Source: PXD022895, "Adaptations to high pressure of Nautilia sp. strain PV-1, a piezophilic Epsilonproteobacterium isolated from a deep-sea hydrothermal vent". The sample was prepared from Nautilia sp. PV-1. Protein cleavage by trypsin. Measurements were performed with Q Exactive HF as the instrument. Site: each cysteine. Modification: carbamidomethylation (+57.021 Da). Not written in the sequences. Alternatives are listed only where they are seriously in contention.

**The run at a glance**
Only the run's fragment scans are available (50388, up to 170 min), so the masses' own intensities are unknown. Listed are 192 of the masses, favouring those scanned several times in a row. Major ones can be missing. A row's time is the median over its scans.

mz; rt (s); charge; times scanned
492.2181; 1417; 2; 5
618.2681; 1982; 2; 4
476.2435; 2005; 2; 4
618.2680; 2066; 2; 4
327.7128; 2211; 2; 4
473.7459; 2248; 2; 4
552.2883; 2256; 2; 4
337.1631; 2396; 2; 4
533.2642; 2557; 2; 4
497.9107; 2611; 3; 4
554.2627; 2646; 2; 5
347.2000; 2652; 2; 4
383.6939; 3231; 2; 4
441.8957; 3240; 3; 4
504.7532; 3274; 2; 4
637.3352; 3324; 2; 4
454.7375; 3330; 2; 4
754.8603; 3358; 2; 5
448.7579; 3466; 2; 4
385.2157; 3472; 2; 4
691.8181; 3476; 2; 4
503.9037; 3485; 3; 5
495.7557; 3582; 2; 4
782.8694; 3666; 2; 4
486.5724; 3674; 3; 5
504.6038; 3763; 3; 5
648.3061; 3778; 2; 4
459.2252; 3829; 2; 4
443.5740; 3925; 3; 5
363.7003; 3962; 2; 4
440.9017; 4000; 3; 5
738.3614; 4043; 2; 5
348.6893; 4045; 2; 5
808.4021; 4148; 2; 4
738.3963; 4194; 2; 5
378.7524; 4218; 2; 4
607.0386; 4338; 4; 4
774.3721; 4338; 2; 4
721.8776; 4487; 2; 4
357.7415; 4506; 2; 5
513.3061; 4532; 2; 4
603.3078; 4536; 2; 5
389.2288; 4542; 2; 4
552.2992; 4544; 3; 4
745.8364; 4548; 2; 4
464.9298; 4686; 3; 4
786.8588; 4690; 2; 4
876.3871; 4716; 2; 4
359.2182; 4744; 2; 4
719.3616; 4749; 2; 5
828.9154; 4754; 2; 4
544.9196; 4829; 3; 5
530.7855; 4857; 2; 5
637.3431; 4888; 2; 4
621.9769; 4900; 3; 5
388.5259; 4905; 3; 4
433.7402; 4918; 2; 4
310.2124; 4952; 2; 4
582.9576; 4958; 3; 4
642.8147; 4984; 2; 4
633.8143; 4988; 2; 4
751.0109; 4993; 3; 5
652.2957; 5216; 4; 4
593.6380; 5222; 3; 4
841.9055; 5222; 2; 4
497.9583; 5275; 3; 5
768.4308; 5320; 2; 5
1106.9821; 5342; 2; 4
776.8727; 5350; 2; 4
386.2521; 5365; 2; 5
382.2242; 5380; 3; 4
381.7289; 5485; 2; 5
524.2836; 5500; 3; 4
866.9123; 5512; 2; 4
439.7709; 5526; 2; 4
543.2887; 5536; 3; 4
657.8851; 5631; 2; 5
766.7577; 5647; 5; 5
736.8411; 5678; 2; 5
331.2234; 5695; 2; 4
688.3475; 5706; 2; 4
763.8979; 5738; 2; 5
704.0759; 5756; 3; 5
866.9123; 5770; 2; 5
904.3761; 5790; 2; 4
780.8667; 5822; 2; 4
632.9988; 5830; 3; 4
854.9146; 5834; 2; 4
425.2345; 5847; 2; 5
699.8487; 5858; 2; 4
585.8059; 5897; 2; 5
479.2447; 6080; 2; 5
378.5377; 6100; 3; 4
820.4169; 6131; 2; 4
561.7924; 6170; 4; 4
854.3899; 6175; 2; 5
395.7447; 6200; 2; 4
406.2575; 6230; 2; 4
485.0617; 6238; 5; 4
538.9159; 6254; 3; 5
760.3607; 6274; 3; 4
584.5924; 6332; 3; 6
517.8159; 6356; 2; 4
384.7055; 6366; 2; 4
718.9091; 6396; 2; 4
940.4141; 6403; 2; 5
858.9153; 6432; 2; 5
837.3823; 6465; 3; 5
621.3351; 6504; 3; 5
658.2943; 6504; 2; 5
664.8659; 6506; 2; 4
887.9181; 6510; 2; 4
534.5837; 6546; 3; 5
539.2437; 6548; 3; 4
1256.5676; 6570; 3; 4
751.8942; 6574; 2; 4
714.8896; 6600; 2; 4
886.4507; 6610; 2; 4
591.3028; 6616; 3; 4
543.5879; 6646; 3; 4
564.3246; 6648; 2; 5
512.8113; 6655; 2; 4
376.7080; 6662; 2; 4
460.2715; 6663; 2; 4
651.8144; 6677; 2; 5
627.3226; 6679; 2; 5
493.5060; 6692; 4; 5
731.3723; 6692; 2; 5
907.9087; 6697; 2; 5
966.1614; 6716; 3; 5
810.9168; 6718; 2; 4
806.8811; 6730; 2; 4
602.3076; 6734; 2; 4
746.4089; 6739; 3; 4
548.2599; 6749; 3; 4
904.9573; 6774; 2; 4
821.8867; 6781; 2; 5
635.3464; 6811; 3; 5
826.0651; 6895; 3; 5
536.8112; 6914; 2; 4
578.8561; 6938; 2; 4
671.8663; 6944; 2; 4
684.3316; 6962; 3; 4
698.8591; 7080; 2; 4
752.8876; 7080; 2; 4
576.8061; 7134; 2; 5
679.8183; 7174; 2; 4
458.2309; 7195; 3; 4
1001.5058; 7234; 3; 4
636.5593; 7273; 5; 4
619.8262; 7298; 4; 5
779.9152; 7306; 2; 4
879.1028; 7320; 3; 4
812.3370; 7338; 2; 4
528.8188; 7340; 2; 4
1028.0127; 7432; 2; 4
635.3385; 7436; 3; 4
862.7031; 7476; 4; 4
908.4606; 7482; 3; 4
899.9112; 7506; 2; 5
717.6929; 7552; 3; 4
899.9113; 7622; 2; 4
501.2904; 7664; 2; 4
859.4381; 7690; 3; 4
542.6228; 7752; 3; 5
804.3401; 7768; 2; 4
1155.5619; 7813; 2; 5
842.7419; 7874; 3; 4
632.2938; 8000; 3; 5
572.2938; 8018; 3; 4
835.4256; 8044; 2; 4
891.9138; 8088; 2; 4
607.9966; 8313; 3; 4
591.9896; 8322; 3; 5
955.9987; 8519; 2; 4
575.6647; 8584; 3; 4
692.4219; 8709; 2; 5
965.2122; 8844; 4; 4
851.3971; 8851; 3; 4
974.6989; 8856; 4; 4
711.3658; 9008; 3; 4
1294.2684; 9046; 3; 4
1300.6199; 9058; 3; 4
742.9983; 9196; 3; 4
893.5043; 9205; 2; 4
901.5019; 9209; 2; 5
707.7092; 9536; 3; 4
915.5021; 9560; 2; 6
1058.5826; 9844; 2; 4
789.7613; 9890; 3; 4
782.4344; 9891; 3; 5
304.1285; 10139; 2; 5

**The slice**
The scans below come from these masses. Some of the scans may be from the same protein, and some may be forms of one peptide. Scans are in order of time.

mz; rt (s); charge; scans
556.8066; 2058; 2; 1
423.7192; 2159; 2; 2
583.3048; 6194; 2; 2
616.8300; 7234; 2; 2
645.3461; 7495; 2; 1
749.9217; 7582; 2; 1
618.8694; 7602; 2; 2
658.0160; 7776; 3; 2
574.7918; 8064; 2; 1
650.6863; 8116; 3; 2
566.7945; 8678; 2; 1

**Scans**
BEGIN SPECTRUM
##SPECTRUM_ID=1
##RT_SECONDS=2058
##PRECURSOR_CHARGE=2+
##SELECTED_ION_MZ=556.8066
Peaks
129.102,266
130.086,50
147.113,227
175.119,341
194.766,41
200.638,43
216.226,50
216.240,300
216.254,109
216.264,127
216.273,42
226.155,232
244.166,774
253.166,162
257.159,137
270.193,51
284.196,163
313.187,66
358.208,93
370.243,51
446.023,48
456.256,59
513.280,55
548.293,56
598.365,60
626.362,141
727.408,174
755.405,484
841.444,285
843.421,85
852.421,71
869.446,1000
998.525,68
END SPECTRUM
Peak annotations: 147.113 (y1 +K); 244.166 (y2 +P); 358.208 (y3 +N); 843.421 (y8); 270.193 (b2 +LR); 456.256 (b4 +GE); 513.280 (b5 +G); 626.362 (b6 +L); 755.405 (b7 +E); 869.446 (b8 +N); 129.102 (y1-H2O); 130.086 (y1-NH3); 226.155 (y2-H2O); 253.166 (b2-NH3); 852.421 (b8-NH3); 598.365 (a6); 727.408 (a7); 548.293 (prec-NH3^2)
Proposed sequence: LRGEGLENPK
Reliability: 99%
Protein: Aspartate--tRNA(Asp/Asn) ligase (aspS, B9L9Y6, Nautilia profundicola)

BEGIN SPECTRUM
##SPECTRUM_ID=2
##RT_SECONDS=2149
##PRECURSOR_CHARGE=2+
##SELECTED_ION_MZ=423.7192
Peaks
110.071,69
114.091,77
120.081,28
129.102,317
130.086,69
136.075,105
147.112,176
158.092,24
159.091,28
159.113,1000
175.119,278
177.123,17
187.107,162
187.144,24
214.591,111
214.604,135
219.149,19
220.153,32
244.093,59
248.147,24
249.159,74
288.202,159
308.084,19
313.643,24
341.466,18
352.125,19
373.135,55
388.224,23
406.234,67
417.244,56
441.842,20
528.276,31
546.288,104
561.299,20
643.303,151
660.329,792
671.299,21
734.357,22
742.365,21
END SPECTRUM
Peak annotations: 175.119 (y1 +R); 288.202 (y2 +L); 417.244 (y3 +E); 546.288 (y4 +E); 660.329 (y5 +N); 187.107 (b2 +SV); 158.092 (y1-NH3); 528.276 (y4-H2O); 643.303 (y5-NH3); 742.365 (y6-NH3); 159.113 (a2); 244.093 (internal NE); 373.135 (internal NEE)
Proposed sequence: SVNEELR
Reliability: 99%
Protein: Aspartate--tRNA(Asp/Asn) ligase (aspS, B9L9Y6, Nautilia profundicola)

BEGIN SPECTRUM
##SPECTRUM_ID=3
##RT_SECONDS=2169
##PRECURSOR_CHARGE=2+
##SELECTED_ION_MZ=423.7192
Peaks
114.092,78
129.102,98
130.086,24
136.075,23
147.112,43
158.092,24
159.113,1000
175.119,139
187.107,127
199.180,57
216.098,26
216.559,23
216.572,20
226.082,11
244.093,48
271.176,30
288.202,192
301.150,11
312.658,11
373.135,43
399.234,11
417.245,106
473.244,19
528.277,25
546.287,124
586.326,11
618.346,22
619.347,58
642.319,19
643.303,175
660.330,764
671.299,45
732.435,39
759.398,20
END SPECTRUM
The same precursor as scan 2 and at about the same time. The peaks in common include that scan's b2, y1, y2, y3, y4 and y5.
Peak annotations: 175.119 (y1 +R); 288.202 (y2 +L); 417.245 (y3 +E); 546.287 (y4 +E); 660.330 (y5 +N); 759.398 (y6 +V); 187.107 (b2 +SV); 301.150 (b3 +N); 158.092 (y1-NH3); 271.176 (y2-NH3); 399.234 (y3-H2O); 528.277 (y4-H2O); 642.319 (y5-H2O); 643.303 (y5-NH3); 159.113 (a2); 216.098 (internal NE-CO); 226.082 (internal NE-H2O); 244.093 (internal NE); 373.135 (internal NEE)
Proposed sequence: SVNEELR
Reliability: 99%
Protein: Aspartate--tRNA(Asp/Asn) ligase (aspS, B9L9Y6, Nautilia profundicola)

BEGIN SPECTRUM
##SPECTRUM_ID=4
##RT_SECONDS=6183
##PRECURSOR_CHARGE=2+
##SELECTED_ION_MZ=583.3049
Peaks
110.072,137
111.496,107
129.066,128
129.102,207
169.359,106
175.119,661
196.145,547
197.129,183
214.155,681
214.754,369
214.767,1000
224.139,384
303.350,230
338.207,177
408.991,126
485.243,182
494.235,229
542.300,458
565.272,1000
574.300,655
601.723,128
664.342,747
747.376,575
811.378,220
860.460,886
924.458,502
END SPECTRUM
Peak annotations: 175.119 (y1 +R); 494.235 (y4 +GFD); 565.272 (y5 +A); 664.342 (y6 +V); 811.378 (y7 +M[Oxidation]); 924.458 (y8 +L); 747.376 (y7-CH4SO); 860.460 (y8-CH4SO); 224.139 (b2-H2O); 338.207 (b3-NH3); 485.243 (b4-NH3); 214.155 (a2); 574.300 (prec-H2O^2); 129.066 (internal AG)
Proposed sequence: QILM[Oxidation]VAGFDR
Reliability: 99%
Protein: Aspartate--tRNA(Asp/Asn) ligase (aspS, B9L9Y6, Nautilia profundicola)

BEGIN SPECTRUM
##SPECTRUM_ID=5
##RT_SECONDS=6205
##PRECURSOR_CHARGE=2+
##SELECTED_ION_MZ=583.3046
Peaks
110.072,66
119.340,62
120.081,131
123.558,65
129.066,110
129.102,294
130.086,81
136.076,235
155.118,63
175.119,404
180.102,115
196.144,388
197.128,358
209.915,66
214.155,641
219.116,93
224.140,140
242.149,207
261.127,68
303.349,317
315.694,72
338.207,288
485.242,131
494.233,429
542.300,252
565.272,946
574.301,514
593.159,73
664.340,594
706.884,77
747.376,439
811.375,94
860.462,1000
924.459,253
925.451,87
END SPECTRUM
Same precursor as scan 4 and at about the same time. Recurring here: that scan's y1, y4, y5, y6, y7 and y8.
Peak annotations: 175.119 (y1 +R); 494.233 (y4 +GFD); 565.272 (y5 +A); 664.340 (y6 +V); 811.375 (y7 +M[Oxidation]); 924.459 (y8 +L); 242.149 (b2 +QI); 747.376 (y7-CH4SO); 860.462 (y8-CH4SO); 224.140 (b2-H2O); 338.207 (b3-NH3); 485.242 (b4-NH3); 214.155 (a2); 574.301 (prec-H2O^2); 129.066 (internal AG); 261.127 (internal LM[Oxidation]); 120.081 (imm F)
Proposed sequence: QILM[Oxidation]VAGFDR
Reliability: 99%
Protein: Aspartate--tRNA(Asp/Asn) ligase (aspS, B9L9Y6, Nautilia profundicola)

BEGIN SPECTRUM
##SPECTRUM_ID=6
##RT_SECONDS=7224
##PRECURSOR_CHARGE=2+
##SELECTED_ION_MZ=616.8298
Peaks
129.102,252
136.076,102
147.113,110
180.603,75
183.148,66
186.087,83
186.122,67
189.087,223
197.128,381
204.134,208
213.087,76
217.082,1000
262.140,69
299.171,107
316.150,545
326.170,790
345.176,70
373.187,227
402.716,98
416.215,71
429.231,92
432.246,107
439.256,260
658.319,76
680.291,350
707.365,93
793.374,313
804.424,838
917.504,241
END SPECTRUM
Peak annotations: 147.113 (y1 +K); 262.140 (y2 +D); 432.246 (y4 +IG); 707.365 (y6 +FQ); 804.424 (y7 +P); 402.716 (y7^2); 917.504 (y8 +L); 217.082 (b2 +SE); 316.150 (b3 +V); 429.231 (b4 +L); 129.102 (y1-H2O); 189.087 (a2); 299.171 (internal QIG); 373.187 (internal PFQ); 439.256 (internal EVLP); 658.319 (internal PFQIGD)
Proposed sequence: SEVLPFQIGDK
Reliability: 99%
Protein: Aspartate--tRNA(Asp/Asn) ligase (aspS, B9L9Y6, Nautilia profundicola)

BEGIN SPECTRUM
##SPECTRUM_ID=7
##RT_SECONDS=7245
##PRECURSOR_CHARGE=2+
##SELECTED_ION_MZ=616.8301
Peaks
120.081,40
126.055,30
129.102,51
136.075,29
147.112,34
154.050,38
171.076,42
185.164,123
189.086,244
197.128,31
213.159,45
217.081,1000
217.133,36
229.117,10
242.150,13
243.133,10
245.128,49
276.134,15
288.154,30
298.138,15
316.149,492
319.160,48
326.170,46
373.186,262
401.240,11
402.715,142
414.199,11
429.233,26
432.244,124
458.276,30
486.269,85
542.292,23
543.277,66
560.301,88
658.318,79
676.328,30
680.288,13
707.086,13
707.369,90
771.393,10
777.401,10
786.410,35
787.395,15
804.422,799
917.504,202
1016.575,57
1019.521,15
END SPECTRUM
Same precursor as scan 6 and at about the same time. Shared peaks include that scan's b3, b4, y1, y4, y6, y7, y7^2 and y8.
Peak annotations: 147.112 (y1 +K); 319.160 (y3 +GD); 432.244 (y4 +I); 560.301 (y5 +Q); 707.369 (y6 +F); 804.422 (y7 +P); 402.715 (y7^2); 917.504 (y8 +L); 1016.575 (y9 +V); 217.081 (b2 +SE); 316.149 (b3 +V); 429.233 (b4 +L); 129.102 (y1-H2O); 542.292 (y5-H2O); 543.277 (y5-NH3); 786.410 (y7-H2O); 787.395 (y7-NH3); 298.138 (b3-H2O); 189.086 (a2); 288.154 (a3); 401.240 (a4); 185.164 (internal VL-CO); 213.159 (internal VL); 217.133 (internal PF-CO); 229.117 (internal EV); 242.150 (internal QI); 245.128 (internal PF); 276.134 (internal FQ); 373.186 (internal PFQ); 414.199 (internal QIGD); 486.269 (internal LPFQ); 658.318 (internal PFQIGD); 120.081 (imm F)
Proposed sequence: SEVLPFQIGDK
Reliability: 99%
Protein: Aspartate--tRNA(Asp/Asn) ligase (aspS, B9L9Y6, Nautilia profundicola)

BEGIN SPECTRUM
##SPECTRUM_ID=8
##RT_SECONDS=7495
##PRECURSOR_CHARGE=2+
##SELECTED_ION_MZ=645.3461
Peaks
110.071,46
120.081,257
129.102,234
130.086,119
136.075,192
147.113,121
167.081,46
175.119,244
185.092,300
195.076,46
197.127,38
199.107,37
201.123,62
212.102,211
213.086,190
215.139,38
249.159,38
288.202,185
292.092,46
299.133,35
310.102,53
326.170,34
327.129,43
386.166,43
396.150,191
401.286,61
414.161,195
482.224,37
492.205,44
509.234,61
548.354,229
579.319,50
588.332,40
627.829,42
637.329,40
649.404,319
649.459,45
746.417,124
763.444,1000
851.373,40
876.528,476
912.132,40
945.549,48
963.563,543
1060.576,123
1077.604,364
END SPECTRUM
Peak annotations: 175.119 (y1 +R); 288.202 (y2 +L); 401.286 (y3 +I); 548.354 (y4 +F); 649.404 (y5 +T); 763.444 (y6 +N); 876.528 (y7 +L); 963.563 (y8 +S); 1077.604 (y9 +N); 213.086 (b2 +DP); 327.129 (b3 +N); 414.161 (b4 +S); 746.417 (y6-NH3); 945.549 (y8-H2O); 1060.576 (y9-NH3); 579.319 (y10-NH3^2); 195.076 (b2-H2O); 310.102 (b3-NH3); 396.150 (b4-H2O); 509.234 (b5-H2O); 185.092 (a2); 299.133 (a3); 386.166 (a4); 201.123 (internal SL); 212.102 (internal PN); 120.081 (imm F)
Proposed sequence: DPNSLNTFILR
Reliability: 99%
Protein: Aspartate--tRNA(Asp/Asn) ligase (aspS, B9L9Y6, Nautilia profundicola)

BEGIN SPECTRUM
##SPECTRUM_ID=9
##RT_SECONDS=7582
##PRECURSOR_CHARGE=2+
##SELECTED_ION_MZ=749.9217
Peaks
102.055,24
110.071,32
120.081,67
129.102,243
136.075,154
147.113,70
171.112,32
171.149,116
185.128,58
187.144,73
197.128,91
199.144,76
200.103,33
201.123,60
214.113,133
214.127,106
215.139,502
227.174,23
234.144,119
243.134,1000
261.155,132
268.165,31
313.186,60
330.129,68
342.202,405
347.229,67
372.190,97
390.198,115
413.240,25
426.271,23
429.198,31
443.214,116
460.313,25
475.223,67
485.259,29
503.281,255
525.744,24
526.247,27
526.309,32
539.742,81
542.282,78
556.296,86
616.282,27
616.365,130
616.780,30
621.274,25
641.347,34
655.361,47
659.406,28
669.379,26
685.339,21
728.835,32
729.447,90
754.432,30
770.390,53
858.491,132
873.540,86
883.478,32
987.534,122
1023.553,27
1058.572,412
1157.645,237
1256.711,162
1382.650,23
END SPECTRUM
Peak annotations: 147.113 (y1 +K); 261.155 (y2 +N); 390.198 (y3 +E); 503.281 (y4 +I); 616.365 (y5 +I); 729.447 (y6 +I); 858.491 (y7 +E); 987.534 (y8 +E); 1058.572 (y9 +A); 1157.645 (y10 +V); 1256.711 (y11 +V); 243.134 (b2 +IE); 342.202 (b3 +V); 641.347 (b6 +VAE); 770.390 (b7 +E); 883.478 (b8 +I); 129.102 (y1-H2O); 372.190 (y3-H2O); 215.139 (a2); 171.112 (internal VA); 171.149 (internal VV-CO); 199.144 (internal VV); 227.174 (internal II); 330.129 (internal AEE); 429.198 (internal VAEE); 443.214 (internal AEEI); 485.259 (internal EEII); 102.055 (imm E)
Proposed sequence: IEVVAEEIIIENK
Reliability: 99%
Protein: Aspartate--tRNA(Asp/Asn) ligase (aspS, B9L9Y6, Nautilia profundicola)

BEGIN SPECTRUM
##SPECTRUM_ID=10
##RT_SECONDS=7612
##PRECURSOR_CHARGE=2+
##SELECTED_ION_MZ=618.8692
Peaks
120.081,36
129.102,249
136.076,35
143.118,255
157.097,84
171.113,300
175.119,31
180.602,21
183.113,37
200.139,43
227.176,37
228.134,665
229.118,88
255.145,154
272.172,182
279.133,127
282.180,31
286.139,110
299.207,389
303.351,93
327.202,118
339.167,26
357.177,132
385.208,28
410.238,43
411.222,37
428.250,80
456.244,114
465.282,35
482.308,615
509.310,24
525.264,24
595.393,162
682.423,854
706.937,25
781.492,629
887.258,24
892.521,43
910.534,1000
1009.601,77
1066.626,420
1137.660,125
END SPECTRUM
Peak annotations: 175.119 (y1 +R); 272.172 (y2 +P); 482.308 (y4 +PI); 595.393 (y5 +L); 682.423 (y6 +S); 781.492 (y7 +V); 910.534 (y8 +E); 1009.601 (y9 +V); 1066.626 (y10 +G); 1137.660 (y11 +A); 171.113 (b2 +VA); 228.134 (b3 +G); 327.202 (b4 +V); 456.244 (b5 +E); 255.145 (y2-NH3); 465.282 (y4-NH3); 892.521 (y8-H2O); 143.118 (a2); 200.139 (a3); 299.207 (a4); 428.250 (a5); 129.102 (internal GV-CO); 157.097 (internal GV); 229.118 (internal VE); 286.139 (internal GVE); 357.177 (internal AGVE); 385.208 (internal GVEV)
Proposed sequence: VAGVEVSLPIPR
Reliability: 99%
Protein: Aspartate--tRNA(Asp/Asn) ligase (aspS, B9L9Y6, Nautilia profundicola)

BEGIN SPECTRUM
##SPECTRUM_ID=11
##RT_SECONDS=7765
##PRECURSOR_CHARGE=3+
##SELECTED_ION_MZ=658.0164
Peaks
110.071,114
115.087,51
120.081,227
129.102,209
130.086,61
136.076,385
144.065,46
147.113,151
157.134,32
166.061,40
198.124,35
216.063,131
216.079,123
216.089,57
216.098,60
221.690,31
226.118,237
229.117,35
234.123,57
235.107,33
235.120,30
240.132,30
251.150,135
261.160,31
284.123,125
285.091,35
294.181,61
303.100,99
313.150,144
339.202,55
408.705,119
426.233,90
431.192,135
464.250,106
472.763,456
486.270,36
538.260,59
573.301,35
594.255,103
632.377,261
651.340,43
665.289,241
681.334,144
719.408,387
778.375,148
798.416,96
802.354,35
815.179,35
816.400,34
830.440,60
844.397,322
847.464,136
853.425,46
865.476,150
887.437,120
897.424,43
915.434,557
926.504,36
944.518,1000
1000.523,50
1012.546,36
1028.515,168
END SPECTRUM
Peak annotations: 147.113 (y1 +K); 294.181 (y2 +F); 632.377 (y5 +PQL); 719.408 (y6 +S); 847.464 (y7 +Q); 944.518 (y8 +P); 472.763 (y8^2); 251.150 (b2 +IH); 681.334 (b6); 844.397 (b7 +Y); 915.434 (b8 +A); 1028.515 (b9 +L); 129.102 (y1-H2O); 130.086 (y1-NH3); 830.440 (y7-NH3); 926.504 (y8-H2O); 464.250 (y8-NH3^2); 897.424 (b8-H2O); 816.400 (a7); 887.437 (a8); 1000.523 (a9); 198.124 (internal PQ-CO); 216.098 (internal QS); 226.118 (internal PQ); 235.107 (internal YA); 235.120 (internal HP); 261.160 (internal LF); 284.123 (internal PGE); 313.150 (internal PQS); 339.202 (internal LPQ); 426.233 (internal LPQS); 431.192 (internal PGEF); 486.270 (internal PQLF); 538.260 (internal PQSPQ); 594.255 (internal PGEFY); 651.340 (internal PQSPQL); 665.289 (internal PGEFYA); 110.071 (imm H); 120.081 (imm F); 136.076 (imm Y)
Proposed sequence: IHPGEFYALPQSPQLFK
Reliability: 99%
Protein: Aspartate--tRNA(Asp/Asn) ligase (aspS, B9L9Y6, Nautilia profundicola)

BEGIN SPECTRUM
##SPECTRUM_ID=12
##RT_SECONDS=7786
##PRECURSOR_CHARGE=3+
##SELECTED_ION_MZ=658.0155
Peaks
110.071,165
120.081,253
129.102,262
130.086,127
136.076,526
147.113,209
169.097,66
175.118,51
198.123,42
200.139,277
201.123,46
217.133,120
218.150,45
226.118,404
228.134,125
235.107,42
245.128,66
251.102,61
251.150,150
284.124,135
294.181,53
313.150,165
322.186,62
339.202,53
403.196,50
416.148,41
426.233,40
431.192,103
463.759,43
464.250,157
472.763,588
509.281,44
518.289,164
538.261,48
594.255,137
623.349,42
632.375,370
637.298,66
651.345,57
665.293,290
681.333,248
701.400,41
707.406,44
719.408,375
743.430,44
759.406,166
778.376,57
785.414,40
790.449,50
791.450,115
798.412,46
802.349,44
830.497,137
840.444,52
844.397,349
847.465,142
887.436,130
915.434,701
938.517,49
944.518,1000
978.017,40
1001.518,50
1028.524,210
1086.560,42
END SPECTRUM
Same precursor as scan 11 and at about the same time. Shared peaks include scan 11's b9, y1, y2, y5, y6, y7, y8 and y8^2.
Peak annotations: 147.113 (y1 +K); 294.181 (y2 +F); 632.375 (y5 +PQL); 719.408 (y6 +S); 847.465 (y7 +Q); 944.518 (y8 +P); 472.763 (y8^2); 251.150 (b2 +IH); 681.333 (b6); 844.397 (b7 +Y); 915.434 (b8 +A); 1028.524 (b9 +L); 129.102 (y1-H2O); 130.086 (y1-NH3); 701.400 (y6-H2O); 463.759 (y8-H2O^2); 464.250 (y8-NH3^2); 887.436 (a8); 198.123 (internal PQ-CO); 226.118 (internal PQ); 235.107 (internal YA); 284.124 (internal PGE); 313.150 (internal PQS); 339.202 (internal LPQ); 426.233 (internal LPQS); 431.192 (internal PGEF); 538.261 (internal PQSPQ); 594.255 (internal PGEFY); 651.345 (internal PQSPQL); 665.293 (internal PGEFYA); 110.071 (imm H); 120.081 (imm F); 136.076 (imm Y)
Proposed sequence: IHPGEFYALPQSPQLFK
Reliability: 99%
Protein: Aspartate--tRNA(Asp/Asn) ligase (aspS, B9L9Y6, Nautilia profundicola)

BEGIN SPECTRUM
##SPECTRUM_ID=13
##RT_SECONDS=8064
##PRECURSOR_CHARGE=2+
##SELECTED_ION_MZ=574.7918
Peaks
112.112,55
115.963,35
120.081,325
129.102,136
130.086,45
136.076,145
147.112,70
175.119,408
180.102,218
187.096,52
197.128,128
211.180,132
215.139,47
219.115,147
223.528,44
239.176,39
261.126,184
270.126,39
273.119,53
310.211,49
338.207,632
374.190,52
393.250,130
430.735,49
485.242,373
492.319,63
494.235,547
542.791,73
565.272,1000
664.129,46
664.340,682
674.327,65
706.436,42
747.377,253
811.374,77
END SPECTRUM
Against scan 5, this peptide measures about 17.03 Da lighter. Recurring here: scan 5's y1, y4, y5, y6 and y7.
Peak annotations: 175.119 (y1 +R); 494.235 (y4 +GFD); 565.272 (y5 +A); 664.340 (y6 +V); 811.374 (y7 +M[Oxidation]); 338.207 (b3 +[Gln->pyro-Glu]-QIL); 485.242 (b4 +M[Oxidation]); 273.119 (y2-NH3); 747.377 (y7-CH4SO); 197.128 (a2); 310.211 (a3); 542.791 (prec-CH4SO^2); 261.126 (internal LM[Oxidation]); 120.081 (imm F)
Proposed sequence: [Gln->pyro-Glu]-QILM[Oxidation]VAGFDR
Reliability: 99%
Protein: Aspartate--tRNA(Asp/Asn) ligase (aspS, B9L9Y6, Nautilia profundicola)

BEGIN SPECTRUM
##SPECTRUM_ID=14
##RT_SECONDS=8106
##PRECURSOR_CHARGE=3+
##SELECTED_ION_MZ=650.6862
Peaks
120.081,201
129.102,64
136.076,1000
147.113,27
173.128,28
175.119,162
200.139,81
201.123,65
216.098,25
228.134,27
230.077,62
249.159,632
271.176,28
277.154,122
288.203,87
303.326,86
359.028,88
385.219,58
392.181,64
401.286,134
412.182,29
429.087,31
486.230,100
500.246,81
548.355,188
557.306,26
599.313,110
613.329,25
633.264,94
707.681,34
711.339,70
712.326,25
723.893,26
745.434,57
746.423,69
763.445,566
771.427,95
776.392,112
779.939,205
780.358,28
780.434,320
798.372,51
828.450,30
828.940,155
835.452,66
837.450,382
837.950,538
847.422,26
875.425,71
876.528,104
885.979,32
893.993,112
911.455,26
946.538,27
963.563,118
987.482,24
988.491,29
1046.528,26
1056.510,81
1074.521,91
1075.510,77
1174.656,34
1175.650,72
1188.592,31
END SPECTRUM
Against scan 8, this peptide measures about 660.36 Da heavier. Recurring here: scan 8's y1, y2, y3, y4, y6, y7 and y8. Shifted by that mass: scan 8's b3 to 987.482 (b8 here), b4 to 1074.521 (b9 here).
Peak annotations: 175.119 (y1 +R); 288.203 (y2 +L); 401.286 (y3 +I); 548.355 (y4 +F); 763.445 (y6 +NT); 876.528 (y7 +L); 963.563 (y8 +S); 1174.656 (y10 +PN); 779.939 (y13^2 +LRD); 837.450 (y14^2 +D); 893.993 (y15^2 +L); 277.154 (b2 +YL); 392.181 (b3 +D); 776.392 (b6 +LRD); 987.482 (b8 +PN); 1074.521 (b9 +S); 271.176 (y2-NH3); 745.434 (y6-H2O); 746.423 (y6-NH3); 946.538 (y8-NH3); 771.427 (y13-NH3^2); 828.450 (y14-H2O^2); 828.940 (y14-NH3^2); 1056.510 (b9-H2O); 249.159 (a2); 1046.528 (a9); 173.128 (internal SL-CO); 200.139 (internal LN-CO); 201.123 (internal SL); 216.098 (internal NT); 228.134 (internal LN); 385.219 (internal DLR); 500.246 (internal DLRD); 120.081 (imm F); 136.076 (imm Y); 780.434 (y13^2 13C); 837.950 (y14^2 13C); 988.491 (b8 13C)
Proposed sequence: YLDLRDPNSLNTFILR
Reliability: 99%
Protein: Aspartate--tRNA(Asp/Asn) ligase (aspS, B9L9Y6, Nautilia profundicola)

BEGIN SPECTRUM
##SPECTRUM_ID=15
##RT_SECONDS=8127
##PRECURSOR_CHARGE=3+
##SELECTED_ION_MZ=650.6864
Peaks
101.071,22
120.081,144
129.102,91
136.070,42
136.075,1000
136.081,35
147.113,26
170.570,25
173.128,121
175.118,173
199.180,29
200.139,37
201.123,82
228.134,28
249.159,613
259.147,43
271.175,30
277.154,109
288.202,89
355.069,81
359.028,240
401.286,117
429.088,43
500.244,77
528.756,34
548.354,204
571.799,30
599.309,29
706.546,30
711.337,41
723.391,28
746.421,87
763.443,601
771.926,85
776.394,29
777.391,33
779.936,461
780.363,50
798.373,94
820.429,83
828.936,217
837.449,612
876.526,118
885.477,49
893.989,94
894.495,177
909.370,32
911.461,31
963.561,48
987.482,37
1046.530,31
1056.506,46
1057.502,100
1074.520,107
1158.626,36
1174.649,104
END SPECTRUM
The same precursor as scan 14 and at about the same time. Shared peaks include scan 14's y4, y6, y7, y8, y10, y13^2, y14^2 and y15^2.
Peak annotations: 175.118 (y1 +R); 288.202 (y2 +L); 401.286 (y3 +I); 548.354 (y4 +F); 763.443 (y6 +NT); 876.526 (y7 +L); 963.561 (y8 +S); 1174.649 (y10 +PN); 723.391 (y12^2 +RD); 779.936 (y13^2 +L); 837.449 (y14^2 +D); 893.989 (y15^2 +L); 277.154 (b2 +YL); 776.394 (b6); 987.482 (b8 +PN); 1074.520 (b9 +S); 271.175 (y2-NH3); 746.421 (y6-NH3); 828.936 (y14-NH3^2); 885.477 (y15-NH3^2); 259.147 (b2-H2O); 1056.506 (b9-H2O); 1057.502 (b9-NH3); 528.756 (b9-H2O^2); 249.159 (a2); 1046.530 (a9); 173.128 (internal SL-CO); 200.139 (internal LN-CO); 201.123 (internal SL); 228.134 (internal LN); 500.244 (internal DLRD); 120.081 (imm F); 136.075 (imm Y); 894.495 (y15^2 13C)
Proposed sequence: YLDLRDPNSLNTFILR
Reliability: 99%
Protein: Aspartate--tRNA(Asp/Asn) ligase (aspS, B9L9Y6, Nautilia profundicola)

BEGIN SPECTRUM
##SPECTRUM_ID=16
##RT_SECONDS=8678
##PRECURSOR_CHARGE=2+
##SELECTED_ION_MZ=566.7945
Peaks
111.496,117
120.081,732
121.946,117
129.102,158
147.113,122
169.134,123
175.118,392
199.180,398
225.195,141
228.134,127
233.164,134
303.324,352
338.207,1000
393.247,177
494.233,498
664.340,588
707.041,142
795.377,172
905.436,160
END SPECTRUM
Compared with scan 13, this peptide measures about 15.99 Da lighter. Shared peaks include that scan's b3, y1, y4 and y6. Shifted by that mass: scan 13's y7 to 795.377.
Peak annotations: 175.118 (y1 +R); 494.233 (y4 +GFD); 664.340 (y6 +VA); 795.377 (y7 +M); 338.207 (b3 +[Gln->pyro-Glu]-QIL); 228.134 (internal VAG); 120.081 (imm F)
Proposed sequence: [Gln->pyro-Glu]-QILMVAGFDR
Reliability: 90%
Protein: Aspartate--tRNA(Asp/Asn) ligase (aspS, B9L9Y6, Nautilia profundicola)

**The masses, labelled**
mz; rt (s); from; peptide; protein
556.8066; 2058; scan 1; LRGEGLENPK; aspS
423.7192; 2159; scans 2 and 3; SVNEELR; aspS
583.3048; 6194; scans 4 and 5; QILM[Oxidation]VAGFDR; aspS
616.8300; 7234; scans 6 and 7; SEVLPFQIGDK; aspS
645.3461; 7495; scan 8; DPNSLNTFILR; aspS
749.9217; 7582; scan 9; IEVVAEEIIIENK; aspS
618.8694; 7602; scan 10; VAGVEVSLPIPR; aspS
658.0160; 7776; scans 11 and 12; IHPGEFYALPQSPQLFK; aspS
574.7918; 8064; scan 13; [Gln->pyro-Glu]-QILM[Oxidation]VAGFDR; aspS
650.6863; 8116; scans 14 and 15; YLDLRDPNSLNTFILR; aspS
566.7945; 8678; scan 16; [Gln->pyro-Glu]-QILMVAGFDR; aspS

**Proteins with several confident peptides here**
- Scans 1, 2, 3, 4, 5, 6, 7, 8, 9, 10, 11, 12, 13, 14, 15 and 16: 9 peptides of Aspartate--tRNA(Asp/Asn) ligase (aspS, B9L9Y6, Nautilia profundicola). These scans cover residues 78-87, 93-123, 128-143, 184-210 and 260-271 of its 588 residues.